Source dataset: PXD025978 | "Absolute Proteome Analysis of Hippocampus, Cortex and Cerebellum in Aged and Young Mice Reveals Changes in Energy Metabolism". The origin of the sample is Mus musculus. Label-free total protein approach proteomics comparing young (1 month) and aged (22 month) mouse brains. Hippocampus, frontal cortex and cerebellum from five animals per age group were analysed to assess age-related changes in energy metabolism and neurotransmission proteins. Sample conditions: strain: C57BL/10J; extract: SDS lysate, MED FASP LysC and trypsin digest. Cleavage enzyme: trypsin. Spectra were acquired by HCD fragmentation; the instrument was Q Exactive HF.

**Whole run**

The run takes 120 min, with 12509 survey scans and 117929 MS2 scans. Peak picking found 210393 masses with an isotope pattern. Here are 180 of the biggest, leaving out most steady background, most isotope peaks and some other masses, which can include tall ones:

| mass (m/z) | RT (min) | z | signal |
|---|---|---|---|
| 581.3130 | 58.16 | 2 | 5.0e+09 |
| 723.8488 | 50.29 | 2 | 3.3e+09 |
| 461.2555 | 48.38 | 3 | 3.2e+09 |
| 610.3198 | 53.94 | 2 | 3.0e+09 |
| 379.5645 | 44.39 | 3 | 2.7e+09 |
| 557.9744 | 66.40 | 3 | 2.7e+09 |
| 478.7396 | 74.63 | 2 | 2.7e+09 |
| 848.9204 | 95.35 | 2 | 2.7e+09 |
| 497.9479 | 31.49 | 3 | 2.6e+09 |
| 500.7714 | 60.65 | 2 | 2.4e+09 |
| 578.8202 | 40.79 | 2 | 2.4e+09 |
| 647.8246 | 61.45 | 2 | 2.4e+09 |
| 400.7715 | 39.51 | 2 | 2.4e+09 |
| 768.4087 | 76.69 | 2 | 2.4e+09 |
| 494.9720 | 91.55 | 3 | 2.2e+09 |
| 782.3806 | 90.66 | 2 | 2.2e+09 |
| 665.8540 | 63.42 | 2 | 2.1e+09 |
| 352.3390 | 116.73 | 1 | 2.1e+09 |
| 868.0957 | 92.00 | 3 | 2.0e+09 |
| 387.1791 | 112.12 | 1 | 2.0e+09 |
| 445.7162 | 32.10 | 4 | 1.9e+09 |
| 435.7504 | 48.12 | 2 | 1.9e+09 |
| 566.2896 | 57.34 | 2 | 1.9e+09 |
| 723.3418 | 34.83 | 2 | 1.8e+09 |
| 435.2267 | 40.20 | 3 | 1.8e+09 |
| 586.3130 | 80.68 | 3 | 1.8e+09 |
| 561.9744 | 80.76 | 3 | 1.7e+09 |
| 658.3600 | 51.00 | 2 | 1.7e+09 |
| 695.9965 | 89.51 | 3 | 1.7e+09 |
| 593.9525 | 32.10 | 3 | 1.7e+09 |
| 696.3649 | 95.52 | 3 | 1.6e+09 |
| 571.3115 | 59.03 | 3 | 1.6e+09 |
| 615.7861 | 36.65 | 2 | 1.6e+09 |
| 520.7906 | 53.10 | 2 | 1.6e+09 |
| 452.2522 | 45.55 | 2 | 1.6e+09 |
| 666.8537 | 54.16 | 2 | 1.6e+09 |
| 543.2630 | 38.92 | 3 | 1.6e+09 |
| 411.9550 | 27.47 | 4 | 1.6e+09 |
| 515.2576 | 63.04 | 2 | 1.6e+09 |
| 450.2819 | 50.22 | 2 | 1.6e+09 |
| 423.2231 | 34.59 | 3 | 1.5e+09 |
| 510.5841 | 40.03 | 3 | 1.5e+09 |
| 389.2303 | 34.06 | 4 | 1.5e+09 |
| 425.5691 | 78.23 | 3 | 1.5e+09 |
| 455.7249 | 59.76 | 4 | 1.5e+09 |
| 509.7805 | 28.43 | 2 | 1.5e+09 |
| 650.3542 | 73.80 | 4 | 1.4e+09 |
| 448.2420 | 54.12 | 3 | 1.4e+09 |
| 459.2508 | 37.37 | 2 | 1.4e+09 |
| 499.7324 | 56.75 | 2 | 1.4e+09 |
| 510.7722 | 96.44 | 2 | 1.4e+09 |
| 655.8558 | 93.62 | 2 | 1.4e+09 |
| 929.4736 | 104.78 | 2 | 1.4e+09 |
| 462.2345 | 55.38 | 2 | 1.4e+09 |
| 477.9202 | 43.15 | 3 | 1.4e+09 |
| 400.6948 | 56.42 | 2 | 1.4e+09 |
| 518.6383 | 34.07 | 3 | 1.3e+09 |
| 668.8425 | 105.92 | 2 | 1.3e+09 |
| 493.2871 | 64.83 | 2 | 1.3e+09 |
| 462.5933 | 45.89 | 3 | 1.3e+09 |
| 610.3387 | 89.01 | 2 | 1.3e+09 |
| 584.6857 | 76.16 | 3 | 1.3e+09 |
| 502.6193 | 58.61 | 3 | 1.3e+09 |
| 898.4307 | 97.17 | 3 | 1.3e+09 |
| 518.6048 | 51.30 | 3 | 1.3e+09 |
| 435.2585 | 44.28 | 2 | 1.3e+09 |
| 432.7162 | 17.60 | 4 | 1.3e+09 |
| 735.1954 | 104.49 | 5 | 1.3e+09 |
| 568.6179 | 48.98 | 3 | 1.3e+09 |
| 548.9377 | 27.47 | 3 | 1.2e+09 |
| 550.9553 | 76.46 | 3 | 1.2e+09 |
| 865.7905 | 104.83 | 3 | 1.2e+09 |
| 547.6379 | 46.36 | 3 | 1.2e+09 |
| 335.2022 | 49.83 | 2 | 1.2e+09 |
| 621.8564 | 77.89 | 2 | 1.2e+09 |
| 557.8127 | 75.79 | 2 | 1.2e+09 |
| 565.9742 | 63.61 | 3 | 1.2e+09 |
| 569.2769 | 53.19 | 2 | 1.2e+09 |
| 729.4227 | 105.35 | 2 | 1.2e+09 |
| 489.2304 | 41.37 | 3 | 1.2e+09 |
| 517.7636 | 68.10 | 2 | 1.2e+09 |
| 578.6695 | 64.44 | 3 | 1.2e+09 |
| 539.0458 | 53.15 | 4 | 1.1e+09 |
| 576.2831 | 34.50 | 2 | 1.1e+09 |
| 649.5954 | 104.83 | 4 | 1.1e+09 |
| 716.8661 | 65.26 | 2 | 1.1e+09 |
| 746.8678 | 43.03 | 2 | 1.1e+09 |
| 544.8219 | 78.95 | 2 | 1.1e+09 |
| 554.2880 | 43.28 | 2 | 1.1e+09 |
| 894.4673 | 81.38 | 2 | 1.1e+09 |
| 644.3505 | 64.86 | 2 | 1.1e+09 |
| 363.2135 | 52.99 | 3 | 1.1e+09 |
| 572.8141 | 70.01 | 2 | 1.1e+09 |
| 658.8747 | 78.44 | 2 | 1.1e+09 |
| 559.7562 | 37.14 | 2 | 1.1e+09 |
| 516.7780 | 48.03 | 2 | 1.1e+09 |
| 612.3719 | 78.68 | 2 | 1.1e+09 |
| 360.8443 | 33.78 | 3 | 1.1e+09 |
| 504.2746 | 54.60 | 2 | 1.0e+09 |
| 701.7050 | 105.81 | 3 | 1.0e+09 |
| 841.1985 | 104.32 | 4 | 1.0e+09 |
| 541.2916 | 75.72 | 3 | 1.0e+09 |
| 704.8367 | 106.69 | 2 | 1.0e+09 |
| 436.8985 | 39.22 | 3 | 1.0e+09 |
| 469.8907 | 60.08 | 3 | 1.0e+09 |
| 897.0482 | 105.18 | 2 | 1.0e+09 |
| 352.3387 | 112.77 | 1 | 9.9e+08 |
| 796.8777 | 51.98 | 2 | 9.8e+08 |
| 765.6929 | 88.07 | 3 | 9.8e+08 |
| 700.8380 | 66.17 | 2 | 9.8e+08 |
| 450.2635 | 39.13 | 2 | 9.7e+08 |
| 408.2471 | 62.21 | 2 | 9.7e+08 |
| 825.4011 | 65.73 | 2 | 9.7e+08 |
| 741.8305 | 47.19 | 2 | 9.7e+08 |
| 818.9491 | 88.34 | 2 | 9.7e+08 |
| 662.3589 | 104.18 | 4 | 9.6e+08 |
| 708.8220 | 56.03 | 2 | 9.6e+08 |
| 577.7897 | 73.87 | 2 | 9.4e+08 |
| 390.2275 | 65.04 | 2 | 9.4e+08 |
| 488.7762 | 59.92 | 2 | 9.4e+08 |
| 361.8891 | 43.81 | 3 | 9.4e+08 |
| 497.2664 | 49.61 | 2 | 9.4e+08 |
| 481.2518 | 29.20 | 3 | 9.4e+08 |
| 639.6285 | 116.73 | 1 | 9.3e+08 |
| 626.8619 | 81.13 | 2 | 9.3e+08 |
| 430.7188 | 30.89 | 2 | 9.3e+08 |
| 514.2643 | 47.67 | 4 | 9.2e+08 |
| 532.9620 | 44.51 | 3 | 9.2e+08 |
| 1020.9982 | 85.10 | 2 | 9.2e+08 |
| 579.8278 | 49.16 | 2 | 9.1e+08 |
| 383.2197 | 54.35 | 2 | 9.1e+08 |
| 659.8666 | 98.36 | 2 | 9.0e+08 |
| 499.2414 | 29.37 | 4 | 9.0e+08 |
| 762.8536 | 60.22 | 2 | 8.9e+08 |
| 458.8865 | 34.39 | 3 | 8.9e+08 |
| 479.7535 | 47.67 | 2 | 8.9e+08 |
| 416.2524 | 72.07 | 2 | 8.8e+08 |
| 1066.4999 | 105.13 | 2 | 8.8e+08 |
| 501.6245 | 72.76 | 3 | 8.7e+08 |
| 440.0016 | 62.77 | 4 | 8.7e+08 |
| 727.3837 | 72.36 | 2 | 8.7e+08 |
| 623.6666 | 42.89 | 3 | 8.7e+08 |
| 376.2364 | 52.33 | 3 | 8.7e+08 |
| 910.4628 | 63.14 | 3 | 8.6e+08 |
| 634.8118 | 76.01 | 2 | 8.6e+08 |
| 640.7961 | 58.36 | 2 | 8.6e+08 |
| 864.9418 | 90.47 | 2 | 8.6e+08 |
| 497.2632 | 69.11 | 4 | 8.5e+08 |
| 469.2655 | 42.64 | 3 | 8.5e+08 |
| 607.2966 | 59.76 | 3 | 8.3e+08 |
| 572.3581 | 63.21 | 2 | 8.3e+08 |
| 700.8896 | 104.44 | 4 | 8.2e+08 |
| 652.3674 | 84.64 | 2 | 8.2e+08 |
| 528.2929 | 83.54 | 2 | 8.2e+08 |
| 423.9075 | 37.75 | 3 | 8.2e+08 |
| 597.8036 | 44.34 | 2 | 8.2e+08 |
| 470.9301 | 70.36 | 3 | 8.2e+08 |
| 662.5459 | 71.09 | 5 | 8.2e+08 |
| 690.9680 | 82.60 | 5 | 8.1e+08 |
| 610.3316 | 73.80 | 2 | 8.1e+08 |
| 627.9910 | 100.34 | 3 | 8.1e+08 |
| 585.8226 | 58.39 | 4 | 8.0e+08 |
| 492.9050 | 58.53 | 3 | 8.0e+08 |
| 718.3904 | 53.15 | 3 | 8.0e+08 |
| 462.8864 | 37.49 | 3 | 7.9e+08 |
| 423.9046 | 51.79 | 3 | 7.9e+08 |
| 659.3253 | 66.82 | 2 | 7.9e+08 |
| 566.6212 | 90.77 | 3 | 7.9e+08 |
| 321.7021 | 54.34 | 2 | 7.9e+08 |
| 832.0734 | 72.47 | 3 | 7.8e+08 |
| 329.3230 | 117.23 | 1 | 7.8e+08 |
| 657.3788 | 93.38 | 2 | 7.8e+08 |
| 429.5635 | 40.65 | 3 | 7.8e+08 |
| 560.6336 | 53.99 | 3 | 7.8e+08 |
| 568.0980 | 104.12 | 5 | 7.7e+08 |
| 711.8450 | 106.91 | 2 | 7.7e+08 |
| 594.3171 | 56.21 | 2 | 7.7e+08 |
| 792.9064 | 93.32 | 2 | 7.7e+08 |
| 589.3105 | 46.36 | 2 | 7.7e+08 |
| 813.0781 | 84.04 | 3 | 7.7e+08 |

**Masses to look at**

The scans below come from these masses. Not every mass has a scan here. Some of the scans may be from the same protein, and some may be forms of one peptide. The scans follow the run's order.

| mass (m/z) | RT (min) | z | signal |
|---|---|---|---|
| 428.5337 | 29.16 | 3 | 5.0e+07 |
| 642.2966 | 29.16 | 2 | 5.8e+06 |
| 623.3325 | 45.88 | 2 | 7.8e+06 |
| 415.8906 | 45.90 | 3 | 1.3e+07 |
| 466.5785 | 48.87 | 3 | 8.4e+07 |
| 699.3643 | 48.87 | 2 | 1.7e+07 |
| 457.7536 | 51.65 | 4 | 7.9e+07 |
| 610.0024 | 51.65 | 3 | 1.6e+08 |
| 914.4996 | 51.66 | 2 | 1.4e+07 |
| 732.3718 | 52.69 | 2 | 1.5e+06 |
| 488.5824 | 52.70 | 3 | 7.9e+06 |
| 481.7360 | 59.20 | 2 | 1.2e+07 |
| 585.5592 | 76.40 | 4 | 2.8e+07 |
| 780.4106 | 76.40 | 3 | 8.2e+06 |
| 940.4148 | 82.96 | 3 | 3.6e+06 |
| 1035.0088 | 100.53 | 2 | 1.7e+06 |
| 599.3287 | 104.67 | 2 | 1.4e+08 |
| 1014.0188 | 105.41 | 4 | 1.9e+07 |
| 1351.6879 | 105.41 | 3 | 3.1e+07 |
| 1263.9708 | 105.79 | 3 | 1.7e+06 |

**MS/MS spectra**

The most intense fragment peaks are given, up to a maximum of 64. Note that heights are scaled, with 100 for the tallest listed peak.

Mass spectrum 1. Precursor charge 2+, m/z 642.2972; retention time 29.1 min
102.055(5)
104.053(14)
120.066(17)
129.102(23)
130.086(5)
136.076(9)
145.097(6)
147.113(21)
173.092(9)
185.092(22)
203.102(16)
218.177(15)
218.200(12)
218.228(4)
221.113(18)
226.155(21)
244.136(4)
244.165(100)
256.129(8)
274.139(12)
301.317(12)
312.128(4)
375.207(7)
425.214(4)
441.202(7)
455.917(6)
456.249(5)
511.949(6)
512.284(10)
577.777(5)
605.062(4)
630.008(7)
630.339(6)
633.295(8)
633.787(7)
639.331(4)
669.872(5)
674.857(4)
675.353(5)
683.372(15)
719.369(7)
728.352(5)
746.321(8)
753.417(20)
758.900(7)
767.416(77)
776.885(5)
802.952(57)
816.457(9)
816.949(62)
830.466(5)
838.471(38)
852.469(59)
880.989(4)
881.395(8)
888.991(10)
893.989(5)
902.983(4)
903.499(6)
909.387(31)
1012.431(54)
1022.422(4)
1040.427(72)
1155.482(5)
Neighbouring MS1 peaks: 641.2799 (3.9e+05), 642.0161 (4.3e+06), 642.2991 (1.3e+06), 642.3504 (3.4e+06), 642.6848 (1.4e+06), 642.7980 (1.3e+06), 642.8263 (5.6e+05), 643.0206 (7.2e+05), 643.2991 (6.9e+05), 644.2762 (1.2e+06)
Ion assignments:
mz,ion
102.06,a1
104.05,imm. M
129.10,y1-H2O
130.09,y1-NH3
136.08,imm. Y
147.11,y1
226.16,y2-H2O
244.17,y2
375.21,y3
577.78,y10++
633.30,precursor-H2O++
633.79,precursor-NH3++
746.32,b7
881.40,a8
909.39,b8
1012.43,a9
1022.42,b9-H2O
1040.43,b9
Candidates, best first:
1) ESQRGMGYMPK: firm

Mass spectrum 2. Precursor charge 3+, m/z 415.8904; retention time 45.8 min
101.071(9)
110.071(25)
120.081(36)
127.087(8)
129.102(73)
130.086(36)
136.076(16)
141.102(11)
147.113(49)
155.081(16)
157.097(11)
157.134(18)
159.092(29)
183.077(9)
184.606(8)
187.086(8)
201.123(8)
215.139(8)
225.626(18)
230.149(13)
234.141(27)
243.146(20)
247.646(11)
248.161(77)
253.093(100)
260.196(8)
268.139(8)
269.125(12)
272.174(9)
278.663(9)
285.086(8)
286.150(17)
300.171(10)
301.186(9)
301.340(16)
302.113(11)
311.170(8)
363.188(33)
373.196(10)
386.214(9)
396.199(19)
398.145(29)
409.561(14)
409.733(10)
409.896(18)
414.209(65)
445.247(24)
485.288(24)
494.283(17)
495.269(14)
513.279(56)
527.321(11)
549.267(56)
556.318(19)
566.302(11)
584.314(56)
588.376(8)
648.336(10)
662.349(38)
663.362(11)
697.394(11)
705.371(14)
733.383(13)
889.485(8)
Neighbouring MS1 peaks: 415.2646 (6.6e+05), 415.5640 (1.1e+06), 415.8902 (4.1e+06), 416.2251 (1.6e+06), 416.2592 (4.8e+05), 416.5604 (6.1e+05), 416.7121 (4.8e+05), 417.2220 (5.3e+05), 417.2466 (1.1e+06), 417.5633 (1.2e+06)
Ion assignments:
mz,ion
101.07,imm. Q
129.10,y1-H2O
130.09,y1-NH3
147.11,y1
159.09,imm. W
230.15,y2-H2O
248.16,y2
268.14,b2-H2O
269.13,b2-NH3
272.17,int. LW-CO
286.15,b2
300.17,int. LW
302.11,int. WD
363.19,y3
386.21,a3
396.20,b3-H2O
414.21,b3
495.27,b4-H2O
513.28,b4
549.27,y4
556.32,a5
566.30,b5-H2O
584.31,b5
662.35,y5
697.39,b6
733.38,y6
Candidates, best first:
1) ERQVALWDTK: firm

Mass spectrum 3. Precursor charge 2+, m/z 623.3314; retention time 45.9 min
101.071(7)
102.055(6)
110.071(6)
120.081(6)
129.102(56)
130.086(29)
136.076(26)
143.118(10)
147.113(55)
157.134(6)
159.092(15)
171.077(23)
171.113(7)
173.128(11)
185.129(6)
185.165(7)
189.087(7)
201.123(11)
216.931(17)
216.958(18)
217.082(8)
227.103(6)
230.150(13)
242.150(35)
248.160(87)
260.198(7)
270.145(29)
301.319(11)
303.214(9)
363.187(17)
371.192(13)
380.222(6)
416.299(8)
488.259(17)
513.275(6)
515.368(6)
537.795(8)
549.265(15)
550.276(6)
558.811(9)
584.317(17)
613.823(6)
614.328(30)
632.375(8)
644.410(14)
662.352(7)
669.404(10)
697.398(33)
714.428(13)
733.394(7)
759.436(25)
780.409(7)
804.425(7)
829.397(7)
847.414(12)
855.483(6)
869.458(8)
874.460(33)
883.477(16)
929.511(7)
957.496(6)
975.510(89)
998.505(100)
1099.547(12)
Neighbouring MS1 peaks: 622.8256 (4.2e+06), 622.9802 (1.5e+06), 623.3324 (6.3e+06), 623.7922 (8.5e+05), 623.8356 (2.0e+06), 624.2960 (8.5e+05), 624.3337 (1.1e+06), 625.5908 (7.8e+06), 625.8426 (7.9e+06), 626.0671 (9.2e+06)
Same neutral mass as scan 2, at another charge and at about the same time. The peaks in common include that scan's b5, b6, y1, y2, y3, y4, y5 and y6.
Ion assignments:
mz,ion
101.07,imm. Q
102.06,a1
129.10,y1-H2O
130.09,y1-NH3
143.12,int. VA-CO
147.11,y1
157.13,int. AL-CO
159.09,imm. W
171.11,int. VA
185.13,int. AL
189.09,int. DT-CO
217.08,int. DT
230.15,y2-H2O
248.16,y2
363.19,y3
513.28,b4
549.27,y4
550.28,b9++
558.81,y9++
584.32,b5
614.33,precursor-H2O++
662.35,y5
669.40,a6
697.40,b6
733.39,y6
855.48,a7
883.48,b7
998.51,b8
1099.55,b9
Candidates, best first:
1) ERQVALWDTK: firm

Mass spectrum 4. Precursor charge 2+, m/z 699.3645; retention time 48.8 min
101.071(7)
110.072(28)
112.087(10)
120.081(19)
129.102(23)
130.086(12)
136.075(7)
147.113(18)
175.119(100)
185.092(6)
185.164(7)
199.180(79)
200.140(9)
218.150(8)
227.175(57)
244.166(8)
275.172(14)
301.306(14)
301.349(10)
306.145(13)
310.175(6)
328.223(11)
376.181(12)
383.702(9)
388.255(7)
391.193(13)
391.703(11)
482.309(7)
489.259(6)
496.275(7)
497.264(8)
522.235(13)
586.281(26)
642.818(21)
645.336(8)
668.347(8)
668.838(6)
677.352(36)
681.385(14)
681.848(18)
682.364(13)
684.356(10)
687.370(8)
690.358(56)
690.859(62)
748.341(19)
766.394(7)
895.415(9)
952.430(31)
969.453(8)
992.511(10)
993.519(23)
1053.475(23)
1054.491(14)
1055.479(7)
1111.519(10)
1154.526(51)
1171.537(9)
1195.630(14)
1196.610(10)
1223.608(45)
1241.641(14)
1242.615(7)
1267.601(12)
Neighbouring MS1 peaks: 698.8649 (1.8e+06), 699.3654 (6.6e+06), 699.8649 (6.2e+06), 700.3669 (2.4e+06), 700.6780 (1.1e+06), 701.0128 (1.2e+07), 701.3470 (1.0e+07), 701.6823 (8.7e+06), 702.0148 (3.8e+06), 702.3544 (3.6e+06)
Ion assignments:
mz,ion
112.09,imm. R-NH3
120.08,imm. F
175.12,y1
199.18,a2
227.18,b2
306.15,int. TGF
328.22,b3
391.19,y3
522.24,y4
586.28,y10++
642.82,y11++
690.36,precursor-H2O++
690.86,precursor-H2O++ M+1
748.34,y6-NH3
895.42,y7-NH3
952.43,y8-NH3
969.45,y8
1053.48,y9-NH3
1154.53,y10-NH3
1223.61,b11
1267.60,y11-NH3
Candidates, best first:
1) ILTTGFSRMSER: firm

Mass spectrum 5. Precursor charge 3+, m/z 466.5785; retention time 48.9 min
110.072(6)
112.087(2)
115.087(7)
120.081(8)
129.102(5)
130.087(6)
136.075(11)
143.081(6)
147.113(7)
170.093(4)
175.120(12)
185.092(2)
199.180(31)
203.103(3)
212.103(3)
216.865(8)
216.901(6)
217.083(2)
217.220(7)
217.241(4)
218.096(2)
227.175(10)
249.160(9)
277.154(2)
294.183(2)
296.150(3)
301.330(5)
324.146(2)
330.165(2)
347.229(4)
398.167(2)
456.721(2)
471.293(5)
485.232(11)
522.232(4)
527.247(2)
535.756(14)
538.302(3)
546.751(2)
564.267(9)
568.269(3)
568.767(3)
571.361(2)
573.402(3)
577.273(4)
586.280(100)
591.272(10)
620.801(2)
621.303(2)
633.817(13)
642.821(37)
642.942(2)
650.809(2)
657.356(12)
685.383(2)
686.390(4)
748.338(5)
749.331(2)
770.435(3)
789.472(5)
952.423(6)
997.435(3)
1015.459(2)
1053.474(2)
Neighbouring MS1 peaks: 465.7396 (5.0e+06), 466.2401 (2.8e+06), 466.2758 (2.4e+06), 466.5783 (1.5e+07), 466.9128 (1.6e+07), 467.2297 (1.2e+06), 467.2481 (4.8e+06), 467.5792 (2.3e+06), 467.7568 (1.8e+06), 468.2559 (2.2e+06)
Same neutral mass as scan 4, in a different charge state and at about the same time. The peaks in common include scan 4's b2, y1, y4, y10++ and y11++.
Ion assignments:
mz,ion
112.09,imm. R-NH3
120.08,imm. F
175.12,y1
185.09,int. TT-H2O
199.18,a2
203.10,int. TT
217.08,int. SE
227.18,b2
456.72,y7++
485.23,y8++
522.23,y4
527.25,y9-NH3++
535.76,y9++
577.27,y10-H2O++
586.28,y10++
633.82,y11-H2O++
642.82,y11++
748.34,y6-NH3
952.42,y8-NH3
1053.47,y9-NH3
Candidates, best first:
1) ILTTGFSRMSER: firm

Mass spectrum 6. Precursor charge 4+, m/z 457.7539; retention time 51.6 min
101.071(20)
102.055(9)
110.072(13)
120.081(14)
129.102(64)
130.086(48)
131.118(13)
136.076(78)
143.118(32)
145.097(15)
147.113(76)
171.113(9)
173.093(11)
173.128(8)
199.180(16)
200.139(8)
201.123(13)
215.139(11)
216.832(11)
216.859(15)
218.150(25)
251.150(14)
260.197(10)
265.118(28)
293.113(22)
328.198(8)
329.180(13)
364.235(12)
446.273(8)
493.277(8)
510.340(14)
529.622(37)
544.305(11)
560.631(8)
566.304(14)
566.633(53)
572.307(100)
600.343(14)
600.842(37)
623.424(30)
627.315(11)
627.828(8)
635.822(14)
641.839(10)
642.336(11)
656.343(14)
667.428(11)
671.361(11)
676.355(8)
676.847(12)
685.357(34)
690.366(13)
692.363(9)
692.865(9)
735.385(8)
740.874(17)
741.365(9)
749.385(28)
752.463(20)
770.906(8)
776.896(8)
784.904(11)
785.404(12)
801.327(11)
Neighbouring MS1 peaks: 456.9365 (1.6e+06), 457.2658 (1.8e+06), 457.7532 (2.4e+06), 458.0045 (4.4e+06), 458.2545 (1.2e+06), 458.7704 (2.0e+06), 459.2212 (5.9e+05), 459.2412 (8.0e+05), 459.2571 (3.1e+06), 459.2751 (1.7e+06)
Ion assignments:
mz,ion
101.07,imm. Q
102.06,imm. E
129.10,y1-H2O
130.09,y1-NH3
147.11,y1
200.14,y2-H2O
201.12,y2-NH3
218.15,y2
328.20,y3-H2O
329.18,y3-NH3
529.62,y13+++
572.31,y14+++
641.84,b10++
642.34,b10++ M+1
692.36,b11++
692.87,b11++ M+1
Candidates, best first:
1) LQERLDRLEETVQAK: good

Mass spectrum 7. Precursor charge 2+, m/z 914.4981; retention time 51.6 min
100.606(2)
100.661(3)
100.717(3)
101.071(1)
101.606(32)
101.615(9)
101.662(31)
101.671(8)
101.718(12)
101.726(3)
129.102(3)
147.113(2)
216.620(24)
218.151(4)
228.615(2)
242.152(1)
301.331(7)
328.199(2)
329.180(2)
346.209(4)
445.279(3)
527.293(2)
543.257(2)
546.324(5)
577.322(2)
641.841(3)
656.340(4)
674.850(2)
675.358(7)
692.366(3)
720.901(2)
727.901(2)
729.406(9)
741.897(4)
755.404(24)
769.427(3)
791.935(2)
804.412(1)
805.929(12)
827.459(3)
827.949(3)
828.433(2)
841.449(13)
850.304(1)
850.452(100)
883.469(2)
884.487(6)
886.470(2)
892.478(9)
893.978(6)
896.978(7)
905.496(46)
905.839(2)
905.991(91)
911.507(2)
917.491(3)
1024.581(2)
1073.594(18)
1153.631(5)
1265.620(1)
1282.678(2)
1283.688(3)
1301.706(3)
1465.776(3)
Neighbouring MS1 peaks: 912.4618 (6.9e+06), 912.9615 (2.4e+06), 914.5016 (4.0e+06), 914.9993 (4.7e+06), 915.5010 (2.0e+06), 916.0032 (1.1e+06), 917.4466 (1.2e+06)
The same neutral mass as scan 6, at another charge and at about the same time. Recurring here: that scan's b10++, b11++, y1 and y2.
Ion assignments:
mz,ion
101.07,imm. Q
129.10,y1-H2O
147.11,y1
218.15,y2
242.15,b2
328.20,y3-H2O
329.18,y3-NH3
346.21,y3
445.28,y4
527.29,b4
546.32,y5
577.32,b9++
641.84,b10++
675.36,y6
692.37,b11++
720.90,y12-NH3++
729.41,y12++
741.90,b12++
755.40,b6
804.41,y7
805.93,b13++
841.45,b14++
905.50,precursor-H2O++
905.99,precursor-NH3++
911.51,b7
917.49,y8
1024.58,b8
1073.59,y9
1153.63,b9
1282.68,b10
1283.69,y11-H2O
1301.71,y11
1465.78,b12-NH3
Candidates, best first:
1) LQERLDRLEETVQAK: firm

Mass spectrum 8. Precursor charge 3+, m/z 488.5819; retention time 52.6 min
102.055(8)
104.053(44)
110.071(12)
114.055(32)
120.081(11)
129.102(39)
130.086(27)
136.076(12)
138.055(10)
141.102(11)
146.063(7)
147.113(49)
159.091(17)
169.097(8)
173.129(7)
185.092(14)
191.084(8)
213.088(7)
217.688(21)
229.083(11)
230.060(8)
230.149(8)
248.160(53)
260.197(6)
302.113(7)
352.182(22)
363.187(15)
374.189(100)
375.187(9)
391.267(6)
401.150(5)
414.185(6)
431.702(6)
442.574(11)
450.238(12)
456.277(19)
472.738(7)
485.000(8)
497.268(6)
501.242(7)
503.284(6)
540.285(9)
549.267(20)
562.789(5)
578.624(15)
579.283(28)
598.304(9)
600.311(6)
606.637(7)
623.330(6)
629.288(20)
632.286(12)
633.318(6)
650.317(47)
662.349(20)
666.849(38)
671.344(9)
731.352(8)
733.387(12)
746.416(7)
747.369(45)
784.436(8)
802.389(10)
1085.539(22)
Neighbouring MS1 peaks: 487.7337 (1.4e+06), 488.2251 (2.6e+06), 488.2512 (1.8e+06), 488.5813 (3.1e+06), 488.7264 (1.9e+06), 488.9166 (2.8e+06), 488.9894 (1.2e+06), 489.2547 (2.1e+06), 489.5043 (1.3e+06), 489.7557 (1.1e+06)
Compared with scan 2, the neutral mass is about 218.07 Da heavier. Recurring here: that scan's y1, y2, y3, y4, y5 and y6. Shifted by that mass: scan 2's b3 to 632.29 (b5 here), b4 to 731.35 (b6 here), b5 to 802.39 (b7 here).
Ion assignments:
mz,ion
102.06,imm. E
104.05,imm. M
129.10,y1-H2O
130.09,y1-NH3
147.11,y1
159.09,imm. W
191.08,a2
230.15,y2-H2O
248.16,y2
363.19,y3
501.24,int. SERQ
549.27,y4
623.33,y10++
632.29,b5
650.32,b11-H2O++
662.35,y5
666.85,y11++
731.35,b6
733.39,y6
802.39,b7
Candidates, best first:
1) MSERQVALWDTK: firm

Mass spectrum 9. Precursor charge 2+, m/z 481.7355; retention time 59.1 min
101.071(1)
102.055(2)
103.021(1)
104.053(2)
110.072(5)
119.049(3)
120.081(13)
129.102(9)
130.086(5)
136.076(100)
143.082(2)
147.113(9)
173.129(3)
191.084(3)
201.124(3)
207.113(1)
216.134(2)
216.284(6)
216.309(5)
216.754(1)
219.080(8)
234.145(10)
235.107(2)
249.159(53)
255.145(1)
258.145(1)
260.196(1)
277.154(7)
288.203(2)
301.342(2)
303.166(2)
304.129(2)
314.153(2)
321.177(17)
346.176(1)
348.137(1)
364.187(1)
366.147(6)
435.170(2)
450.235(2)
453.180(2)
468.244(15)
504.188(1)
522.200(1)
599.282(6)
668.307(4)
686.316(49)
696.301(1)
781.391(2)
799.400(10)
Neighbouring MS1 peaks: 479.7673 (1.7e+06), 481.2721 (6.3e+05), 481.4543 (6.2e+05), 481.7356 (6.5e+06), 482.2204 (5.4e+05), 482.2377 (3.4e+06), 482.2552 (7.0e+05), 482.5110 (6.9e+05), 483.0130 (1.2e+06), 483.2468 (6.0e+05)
Ion assignments:
mz,ion
104.05,imm. M
120.08,imm. F
129.10,y1-H2O
130.09,y1-NH3
136.08,imm. Y
147.11,y1
173.13,int. LS-CO
191.08,int. SM-CO
201.12,int. LS
207.11,int. FS-CO
216.13,y2-H2O
219.08,int. SM
234.15,y2
235.11,int. FS
249.16,a2
277.15,b2
303.17,y3-H2O
321.18,y3
346.18,b3-H2O
348.14,int. SMF-H2O
364.19,b3
366.15,int. SMF
450.24,y4-H2O
453.18,int. SMFS
468.24,y4
599.28,y5
668.31,y6-H2O
686.32,y6
781.39,y7-H2O
799.40,y7
Candidates, best first:
1) YLSMFSSK: firm

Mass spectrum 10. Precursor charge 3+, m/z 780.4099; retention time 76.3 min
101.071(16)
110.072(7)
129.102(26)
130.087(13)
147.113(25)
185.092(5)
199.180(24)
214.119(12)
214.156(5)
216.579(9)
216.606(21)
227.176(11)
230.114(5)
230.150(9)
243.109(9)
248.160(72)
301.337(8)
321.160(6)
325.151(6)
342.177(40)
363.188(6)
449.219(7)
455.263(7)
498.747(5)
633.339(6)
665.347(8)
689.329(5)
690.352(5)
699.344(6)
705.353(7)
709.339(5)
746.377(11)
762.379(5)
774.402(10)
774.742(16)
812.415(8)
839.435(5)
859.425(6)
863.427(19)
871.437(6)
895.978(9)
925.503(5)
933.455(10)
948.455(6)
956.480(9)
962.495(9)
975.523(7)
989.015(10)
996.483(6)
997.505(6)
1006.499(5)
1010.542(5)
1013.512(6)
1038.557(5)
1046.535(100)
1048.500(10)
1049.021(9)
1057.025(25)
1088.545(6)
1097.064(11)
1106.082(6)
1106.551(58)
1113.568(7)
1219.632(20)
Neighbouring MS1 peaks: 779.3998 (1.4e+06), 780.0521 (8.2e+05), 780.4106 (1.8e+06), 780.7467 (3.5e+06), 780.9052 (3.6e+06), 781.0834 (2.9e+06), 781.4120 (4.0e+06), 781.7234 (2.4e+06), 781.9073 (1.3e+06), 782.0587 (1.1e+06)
Relative to scan 8, this peptide measures about 875.48 Da heavier. The peaks in common include scan 8's y1, y2 and y3.
Ion assignments:
mz,ion
101.07,imm. Q
129.10,y1-H2O
130.09,y1-NH3
147.11,y1
199.18,a2
227.18,b2
230.15,y2-H2O
248.16,y2
363.19,y3
690.35,b12++
774.40,precursor-H2O+++
774.74,precursor-NH3+++
839.44,b15++
895.98,b16++
989.02,b17++
997.51,y17-H2O++
1006.50,y17++
1046.54,b18++
1048.50,y18-NH3++
1057.03,y18++
1088.55,b19-NH3++
1097.06,b19++
1113.57,y19++
Candidates, best first:
1) ILTTGFSRMSERQVALWDTK: good
Probably mixed in: VNQIGSVTEAIQACK (2+, m/z 780.90): b2 214.12, y3 321.16, b3 342.18, y4 449.22, b4 455.26, y6 633.34, y7 762.38, y8 863.43, y9 962.50, y11 1106.55, y12 1219.63

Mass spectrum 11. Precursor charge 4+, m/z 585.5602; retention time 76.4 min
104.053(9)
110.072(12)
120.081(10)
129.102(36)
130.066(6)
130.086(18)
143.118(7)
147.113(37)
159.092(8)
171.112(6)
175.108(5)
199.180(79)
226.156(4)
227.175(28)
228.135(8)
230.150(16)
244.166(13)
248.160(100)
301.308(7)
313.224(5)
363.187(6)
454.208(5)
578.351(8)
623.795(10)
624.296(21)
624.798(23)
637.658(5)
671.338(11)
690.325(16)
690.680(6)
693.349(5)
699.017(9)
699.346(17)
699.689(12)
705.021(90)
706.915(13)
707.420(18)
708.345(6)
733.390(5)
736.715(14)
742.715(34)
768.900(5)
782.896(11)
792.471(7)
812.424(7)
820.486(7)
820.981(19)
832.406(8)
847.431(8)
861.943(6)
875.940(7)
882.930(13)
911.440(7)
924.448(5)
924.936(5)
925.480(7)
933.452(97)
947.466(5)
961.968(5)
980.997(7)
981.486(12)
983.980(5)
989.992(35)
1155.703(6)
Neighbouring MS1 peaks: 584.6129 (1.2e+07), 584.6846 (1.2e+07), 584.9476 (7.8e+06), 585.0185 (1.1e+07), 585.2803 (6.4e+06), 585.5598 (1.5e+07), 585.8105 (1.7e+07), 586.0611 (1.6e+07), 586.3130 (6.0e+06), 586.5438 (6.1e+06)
The same neutral mass as scan 10, in a different charge state and at about the same time. Recurring here: that scan's b2, y1, y2 and y3.
Ion assignments:
mz,ion
104.05,imm. M
120.08,imm. F
129.10,y1-H2O
130.09,y1-NH3
143.12,int. VA-CO
147.11,y1
159.09,imm. W
171.11,int. VA
199.18,a2
227.18,b2
228.14,int. QV
230.15,y2-H2O
248.16,y2
363.19,y3
637.66,y16+++
671.34,y17+++
705.02,y18+++
733.39,y6
742.72,y19+++
947.47,y16-NH3++
Candidates, best first:
1) ILTTGFSRMSERQVALWDTK: good

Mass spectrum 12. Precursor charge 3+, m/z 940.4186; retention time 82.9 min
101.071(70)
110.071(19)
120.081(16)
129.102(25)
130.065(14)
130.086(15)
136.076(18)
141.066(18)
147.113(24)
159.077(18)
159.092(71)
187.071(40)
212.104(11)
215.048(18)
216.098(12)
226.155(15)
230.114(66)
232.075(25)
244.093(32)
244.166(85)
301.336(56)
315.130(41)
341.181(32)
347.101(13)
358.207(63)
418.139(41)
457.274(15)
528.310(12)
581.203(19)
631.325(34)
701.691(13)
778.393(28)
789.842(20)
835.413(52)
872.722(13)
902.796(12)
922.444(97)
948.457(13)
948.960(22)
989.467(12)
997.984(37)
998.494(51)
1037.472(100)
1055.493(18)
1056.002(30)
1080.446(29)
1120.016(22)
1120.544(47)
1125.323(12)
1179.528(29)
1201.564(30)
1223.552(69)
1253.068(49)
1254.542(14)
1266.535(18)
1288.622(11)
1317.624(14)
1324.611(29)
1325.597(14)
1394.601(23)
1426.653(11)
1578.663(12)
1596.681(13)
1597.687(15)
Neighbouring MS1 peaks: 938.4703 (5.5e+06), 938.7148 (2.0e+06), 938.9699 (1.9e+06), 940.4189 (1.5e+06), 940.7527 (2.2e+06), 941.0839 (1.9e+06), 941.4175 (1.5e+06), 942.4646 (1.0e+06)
Ion assignments:
mz,ion
101.07,imm. Q
120.08,imm. F
129.10,y1-H2O
130.09,y1-NH3
136.08,imm. Y
147.11,y1
159.08,a2
159.09,imm. W
187.07,b2
212.10,int. NP
216.10,int. SQ
226.16,y2-H2O
230.11,int. QT
232.08,int. QC
244.09,int. DQ
244.17,y2
315.13,b3
341.18,y3-NH3
347.10,int. DQC
358.21,y3
418.14,b4
457.27,y4
528.31,y5
581.20,b5
631.33,y6
778.39,y7
789.84,b14-H2O++
835.41,y8
922.44,y9
948.46,y17++
948.96,y17++ M+1
989.47,y18-NH3++
997.98,y18++
998.49,y18++ M+1
1037.47,y10
1055.49,y19++
1056.00,y19++ M+1
1080.45,b9
1120.02,y20++
1179.53,b10
1201.56,y21++
1223.55,y11
1253.07,y22++
1266.54,b11
1324.61,y12
1394.60,b12
1578.66,b14-H2O
1596.68,b14
1597.69,b14 M+1
Candidates, best first:
1) ADQCYEDVRVSQTTWDSGFCAVNPK: firm

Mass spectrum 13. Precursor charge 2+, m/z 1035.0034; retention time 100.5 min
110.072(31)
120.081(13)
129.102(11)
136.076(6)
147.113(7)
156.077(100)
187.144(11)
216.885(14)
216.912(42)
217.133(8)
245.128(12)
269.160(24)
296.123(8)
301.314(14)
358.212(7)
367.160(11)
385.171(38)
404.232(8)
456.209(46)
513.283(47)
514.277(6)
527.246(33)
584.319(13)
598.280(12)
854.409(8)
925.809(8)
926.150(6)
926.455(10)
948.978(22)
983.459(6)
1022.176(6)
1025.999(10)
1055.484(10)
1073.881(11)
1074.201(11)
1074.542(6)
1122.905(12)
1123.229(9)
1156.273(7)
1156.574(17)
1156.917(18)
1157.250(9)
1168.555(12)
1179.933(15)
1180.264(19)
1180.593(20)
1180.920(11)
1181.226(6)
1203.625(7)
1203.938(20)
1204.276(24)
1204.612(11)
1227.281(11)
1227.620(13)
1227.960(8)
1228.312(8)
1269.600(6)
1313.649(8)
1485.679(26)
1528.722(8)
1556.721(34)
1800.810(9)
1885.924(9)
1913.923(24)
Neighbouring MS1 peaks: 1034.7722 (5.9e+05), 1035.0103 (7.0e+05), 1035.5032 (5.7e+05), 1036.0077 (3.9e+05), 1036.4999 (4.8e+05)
Ion assignments:
mz,ion
110.07,imm. H
120.08,imm. F
136.08,imm. Y
156.08,y1
269.16,y2
358.21,int. PFL
385.17,int. SEAP
513.28,y4
584.32,y5
948.98,y16++
1026.00,precursor-H2O++
1055.48,b9
1168.56,b10
1269.60,b11
1485.68,b13
1528.72,a14
1556.72,b14
1885.92,a17
1913.92,b17
Candidates, best first:
1) GDSSIRYFEITSEAPFLH: good

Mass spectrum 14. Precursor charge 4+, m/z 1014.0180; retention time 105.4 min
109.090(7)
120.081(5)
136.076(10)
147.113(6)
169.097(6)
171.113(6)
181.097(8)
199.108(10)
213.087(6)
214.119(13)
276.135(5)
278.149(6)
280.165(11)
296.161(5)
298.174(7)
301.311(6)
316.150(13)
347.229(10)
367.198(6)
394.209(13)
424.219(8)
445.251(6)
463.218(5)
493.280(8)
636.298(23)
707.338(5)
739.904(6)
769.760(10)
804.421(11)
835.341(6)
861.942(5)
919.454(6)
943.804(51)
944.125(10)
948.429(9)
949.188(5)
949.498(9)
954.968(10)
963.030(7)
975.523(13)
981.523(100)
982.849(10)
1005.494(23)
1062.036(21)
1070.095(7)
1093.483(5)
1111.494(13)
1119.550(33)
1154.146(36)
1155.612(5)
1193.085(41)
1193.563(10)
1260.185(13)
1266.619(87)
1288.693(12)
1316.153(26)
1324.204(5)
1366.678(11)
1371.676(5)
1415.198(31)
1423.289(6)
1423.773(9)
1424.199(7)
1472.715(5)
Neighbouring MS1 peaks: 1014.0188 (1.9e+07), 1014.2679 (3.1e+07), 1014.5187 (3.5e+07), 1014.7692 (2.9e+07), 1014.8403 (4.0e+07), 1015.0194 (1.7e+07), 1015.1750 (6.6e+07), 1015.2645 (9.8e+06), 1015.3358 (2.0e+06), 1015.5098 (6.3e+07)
Ion assignments:
mz,ion
120.08,imm. F
136.08,imm. Y
147.11,y1
278.15,int. PPT-H2O
296.16,int. PPT
316.15,b3
347.23,y3
367.20,int. PPTA
424.22,int. PPTAG
463.22,b4
769.76,y22+++
835.34,b7
948.43,b8
963.03,y18++
981.52,y29+++
1070.10,y20++
1093.48,b9-H2O
1111.49,b9
1154.15,y22++
1260.19,y24++
1288.69,y25++
1324.20,y26++
Candidates, best first:
1) SDLFQEDLYPPTAGPDPALTAEEWLGGRDAGPLLISLK: good

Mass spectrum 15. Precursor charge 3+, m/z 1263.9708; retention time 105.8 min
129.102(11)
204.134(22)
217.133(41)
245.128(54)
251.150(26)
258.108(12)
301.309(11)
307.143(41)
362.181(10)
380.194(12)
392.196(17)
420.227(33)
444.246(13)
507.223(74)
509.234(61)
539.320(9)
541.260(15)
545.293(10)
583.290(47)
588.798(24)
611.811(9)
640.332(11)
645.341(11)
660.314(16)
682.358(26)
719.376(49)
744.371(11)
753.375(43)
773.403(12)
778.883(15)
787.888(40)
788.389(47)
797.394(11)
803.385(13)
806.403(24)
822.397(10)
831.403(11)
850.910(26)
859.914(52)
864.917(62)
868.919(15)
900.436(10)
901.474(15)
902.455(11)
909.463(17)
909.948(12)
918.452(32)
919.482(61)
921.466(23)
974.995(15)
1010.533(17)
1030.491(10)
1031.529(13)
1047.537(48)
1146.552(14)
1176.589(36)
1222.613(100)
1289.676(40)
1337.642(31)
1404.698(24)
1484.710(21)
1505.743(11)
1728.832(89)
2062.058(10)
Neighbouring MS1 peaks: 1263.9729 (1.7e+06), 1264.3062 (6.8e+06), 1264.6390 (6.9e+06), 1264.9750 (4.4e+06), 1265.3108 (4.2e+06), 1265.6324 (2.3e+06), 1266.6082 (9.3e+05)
Ion assignments:
mz,ion
129.10,y1-H2O
204.13,y2
217.13,int. PF-CO
245.13,int. PF
251.15,b2
258.11,int. QE
307.14,y3
362.18,b3-H2O
380.19,b3
392.20,int. PFF
420.23,y4
507.22,int. PFFD
509.23,b4
539.32,int. PLSLQ
541.26,int. PDTNI
583.29,y5
588.80,b10++
611.81,y11++
640.33,int. PDTNIV
645.34,b11++
660.31,y12-H2O++
682.36,y6
719.38,b6
744.37,b13-H2O++
753.38,b13++
787.89,b14-H2O++
788.39,b7-H2O
806.40,b7
831.40,b15-H2O++
859.91,b16-H2O++
864.92,y15++
868.92,b16++
901.47,b8-H2O
909.95,b17-NH3++
918.45,b17++
919.48,b8
921.47,y16++
975.00,b18++
1010.53,y9
1031.53,b19++
1047.54,b9
1176.59,b10
1222.61,y11
1289.68,b11
1337.64,y12
1404.70,b12
1484.71,y13
1505.74,b13
1728.83,y15
2062.06,b19
Candidates, best first:
1) HLEEPLSLQELDTSSGVLLPFFDPDTNIVYLCGK: firm

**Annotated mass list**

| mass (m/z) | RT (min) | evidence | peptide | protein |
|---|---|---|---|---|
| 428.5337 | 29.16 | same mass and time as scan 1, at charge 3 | ESQRGMGYMPK | Coro1a |
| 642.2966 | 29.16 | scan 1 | ESQRGMGYMPK | Coro1a |
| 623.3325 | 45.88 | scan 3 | ERQVALWDTK | Coro1a |
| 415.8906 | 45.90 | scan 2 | ERQVALWDTK | Coro1a |
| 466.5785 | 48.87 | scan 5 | ILTTGFSRMSER | Coro1a |
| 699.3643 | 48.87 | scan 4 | ILTTGFSRMSER | Coro1a |
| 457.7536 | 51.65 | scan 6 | LQERLDRLEETVQAK | Coro1a |
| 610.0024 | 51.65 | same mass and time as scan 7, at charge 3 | LQERLDRLEETVQAK | Coro1a |
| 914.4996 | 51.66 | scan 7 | LQERLDRLEETVQAK | Coro1a |
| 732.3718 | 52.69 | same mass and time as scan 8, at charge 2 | MSERQVALWDTK | Coro1a |
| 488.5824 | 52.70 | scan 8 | MSERQVALWDTK | Coro1a |
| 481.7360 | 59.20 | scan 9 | YLSMFSSK | Coro1a |
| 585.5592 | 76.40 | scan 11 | ILTTGFSRMSERQVALWDTK | Coro1a |
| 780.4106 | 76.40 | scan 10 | ILTTGFSRMSERQVALWDTK | Coro1a |
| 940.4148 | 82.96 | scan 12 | ADQCYEDVRVSQTTWDSGFCAVNPK | Coro1a |
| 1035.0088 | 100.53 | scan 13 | GDSSIRYFEITSEAPFLH | Coro1a |
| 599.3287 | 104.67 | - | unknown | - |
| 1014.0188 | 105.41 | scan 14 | SDLFQEDLYPPTAGPDPALTAEEWLGGRDAGPLLISLK | Coro1a |
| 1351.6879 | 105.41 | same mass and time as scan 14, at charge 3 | SDLFQEDLYPPTAGPDPALTAEEWLGGRDAGPLLISLK | Coro1a |
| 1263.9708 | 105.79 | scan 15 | HLEEPLSLQELDTSSGVLLPFFDPDTNIVYLCGK | Coro1a |

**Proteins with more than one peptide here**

- Scans 1, 2, 3, 4, 5, 6, 7, 8, 9, 10, 11, 12, 13, 14 and 15: 11 peptides of Coronin-1A (Coro1a, O89053). These scans cover residues 21-45, 234-324, 356-393 and 447-461 of its 461 residues.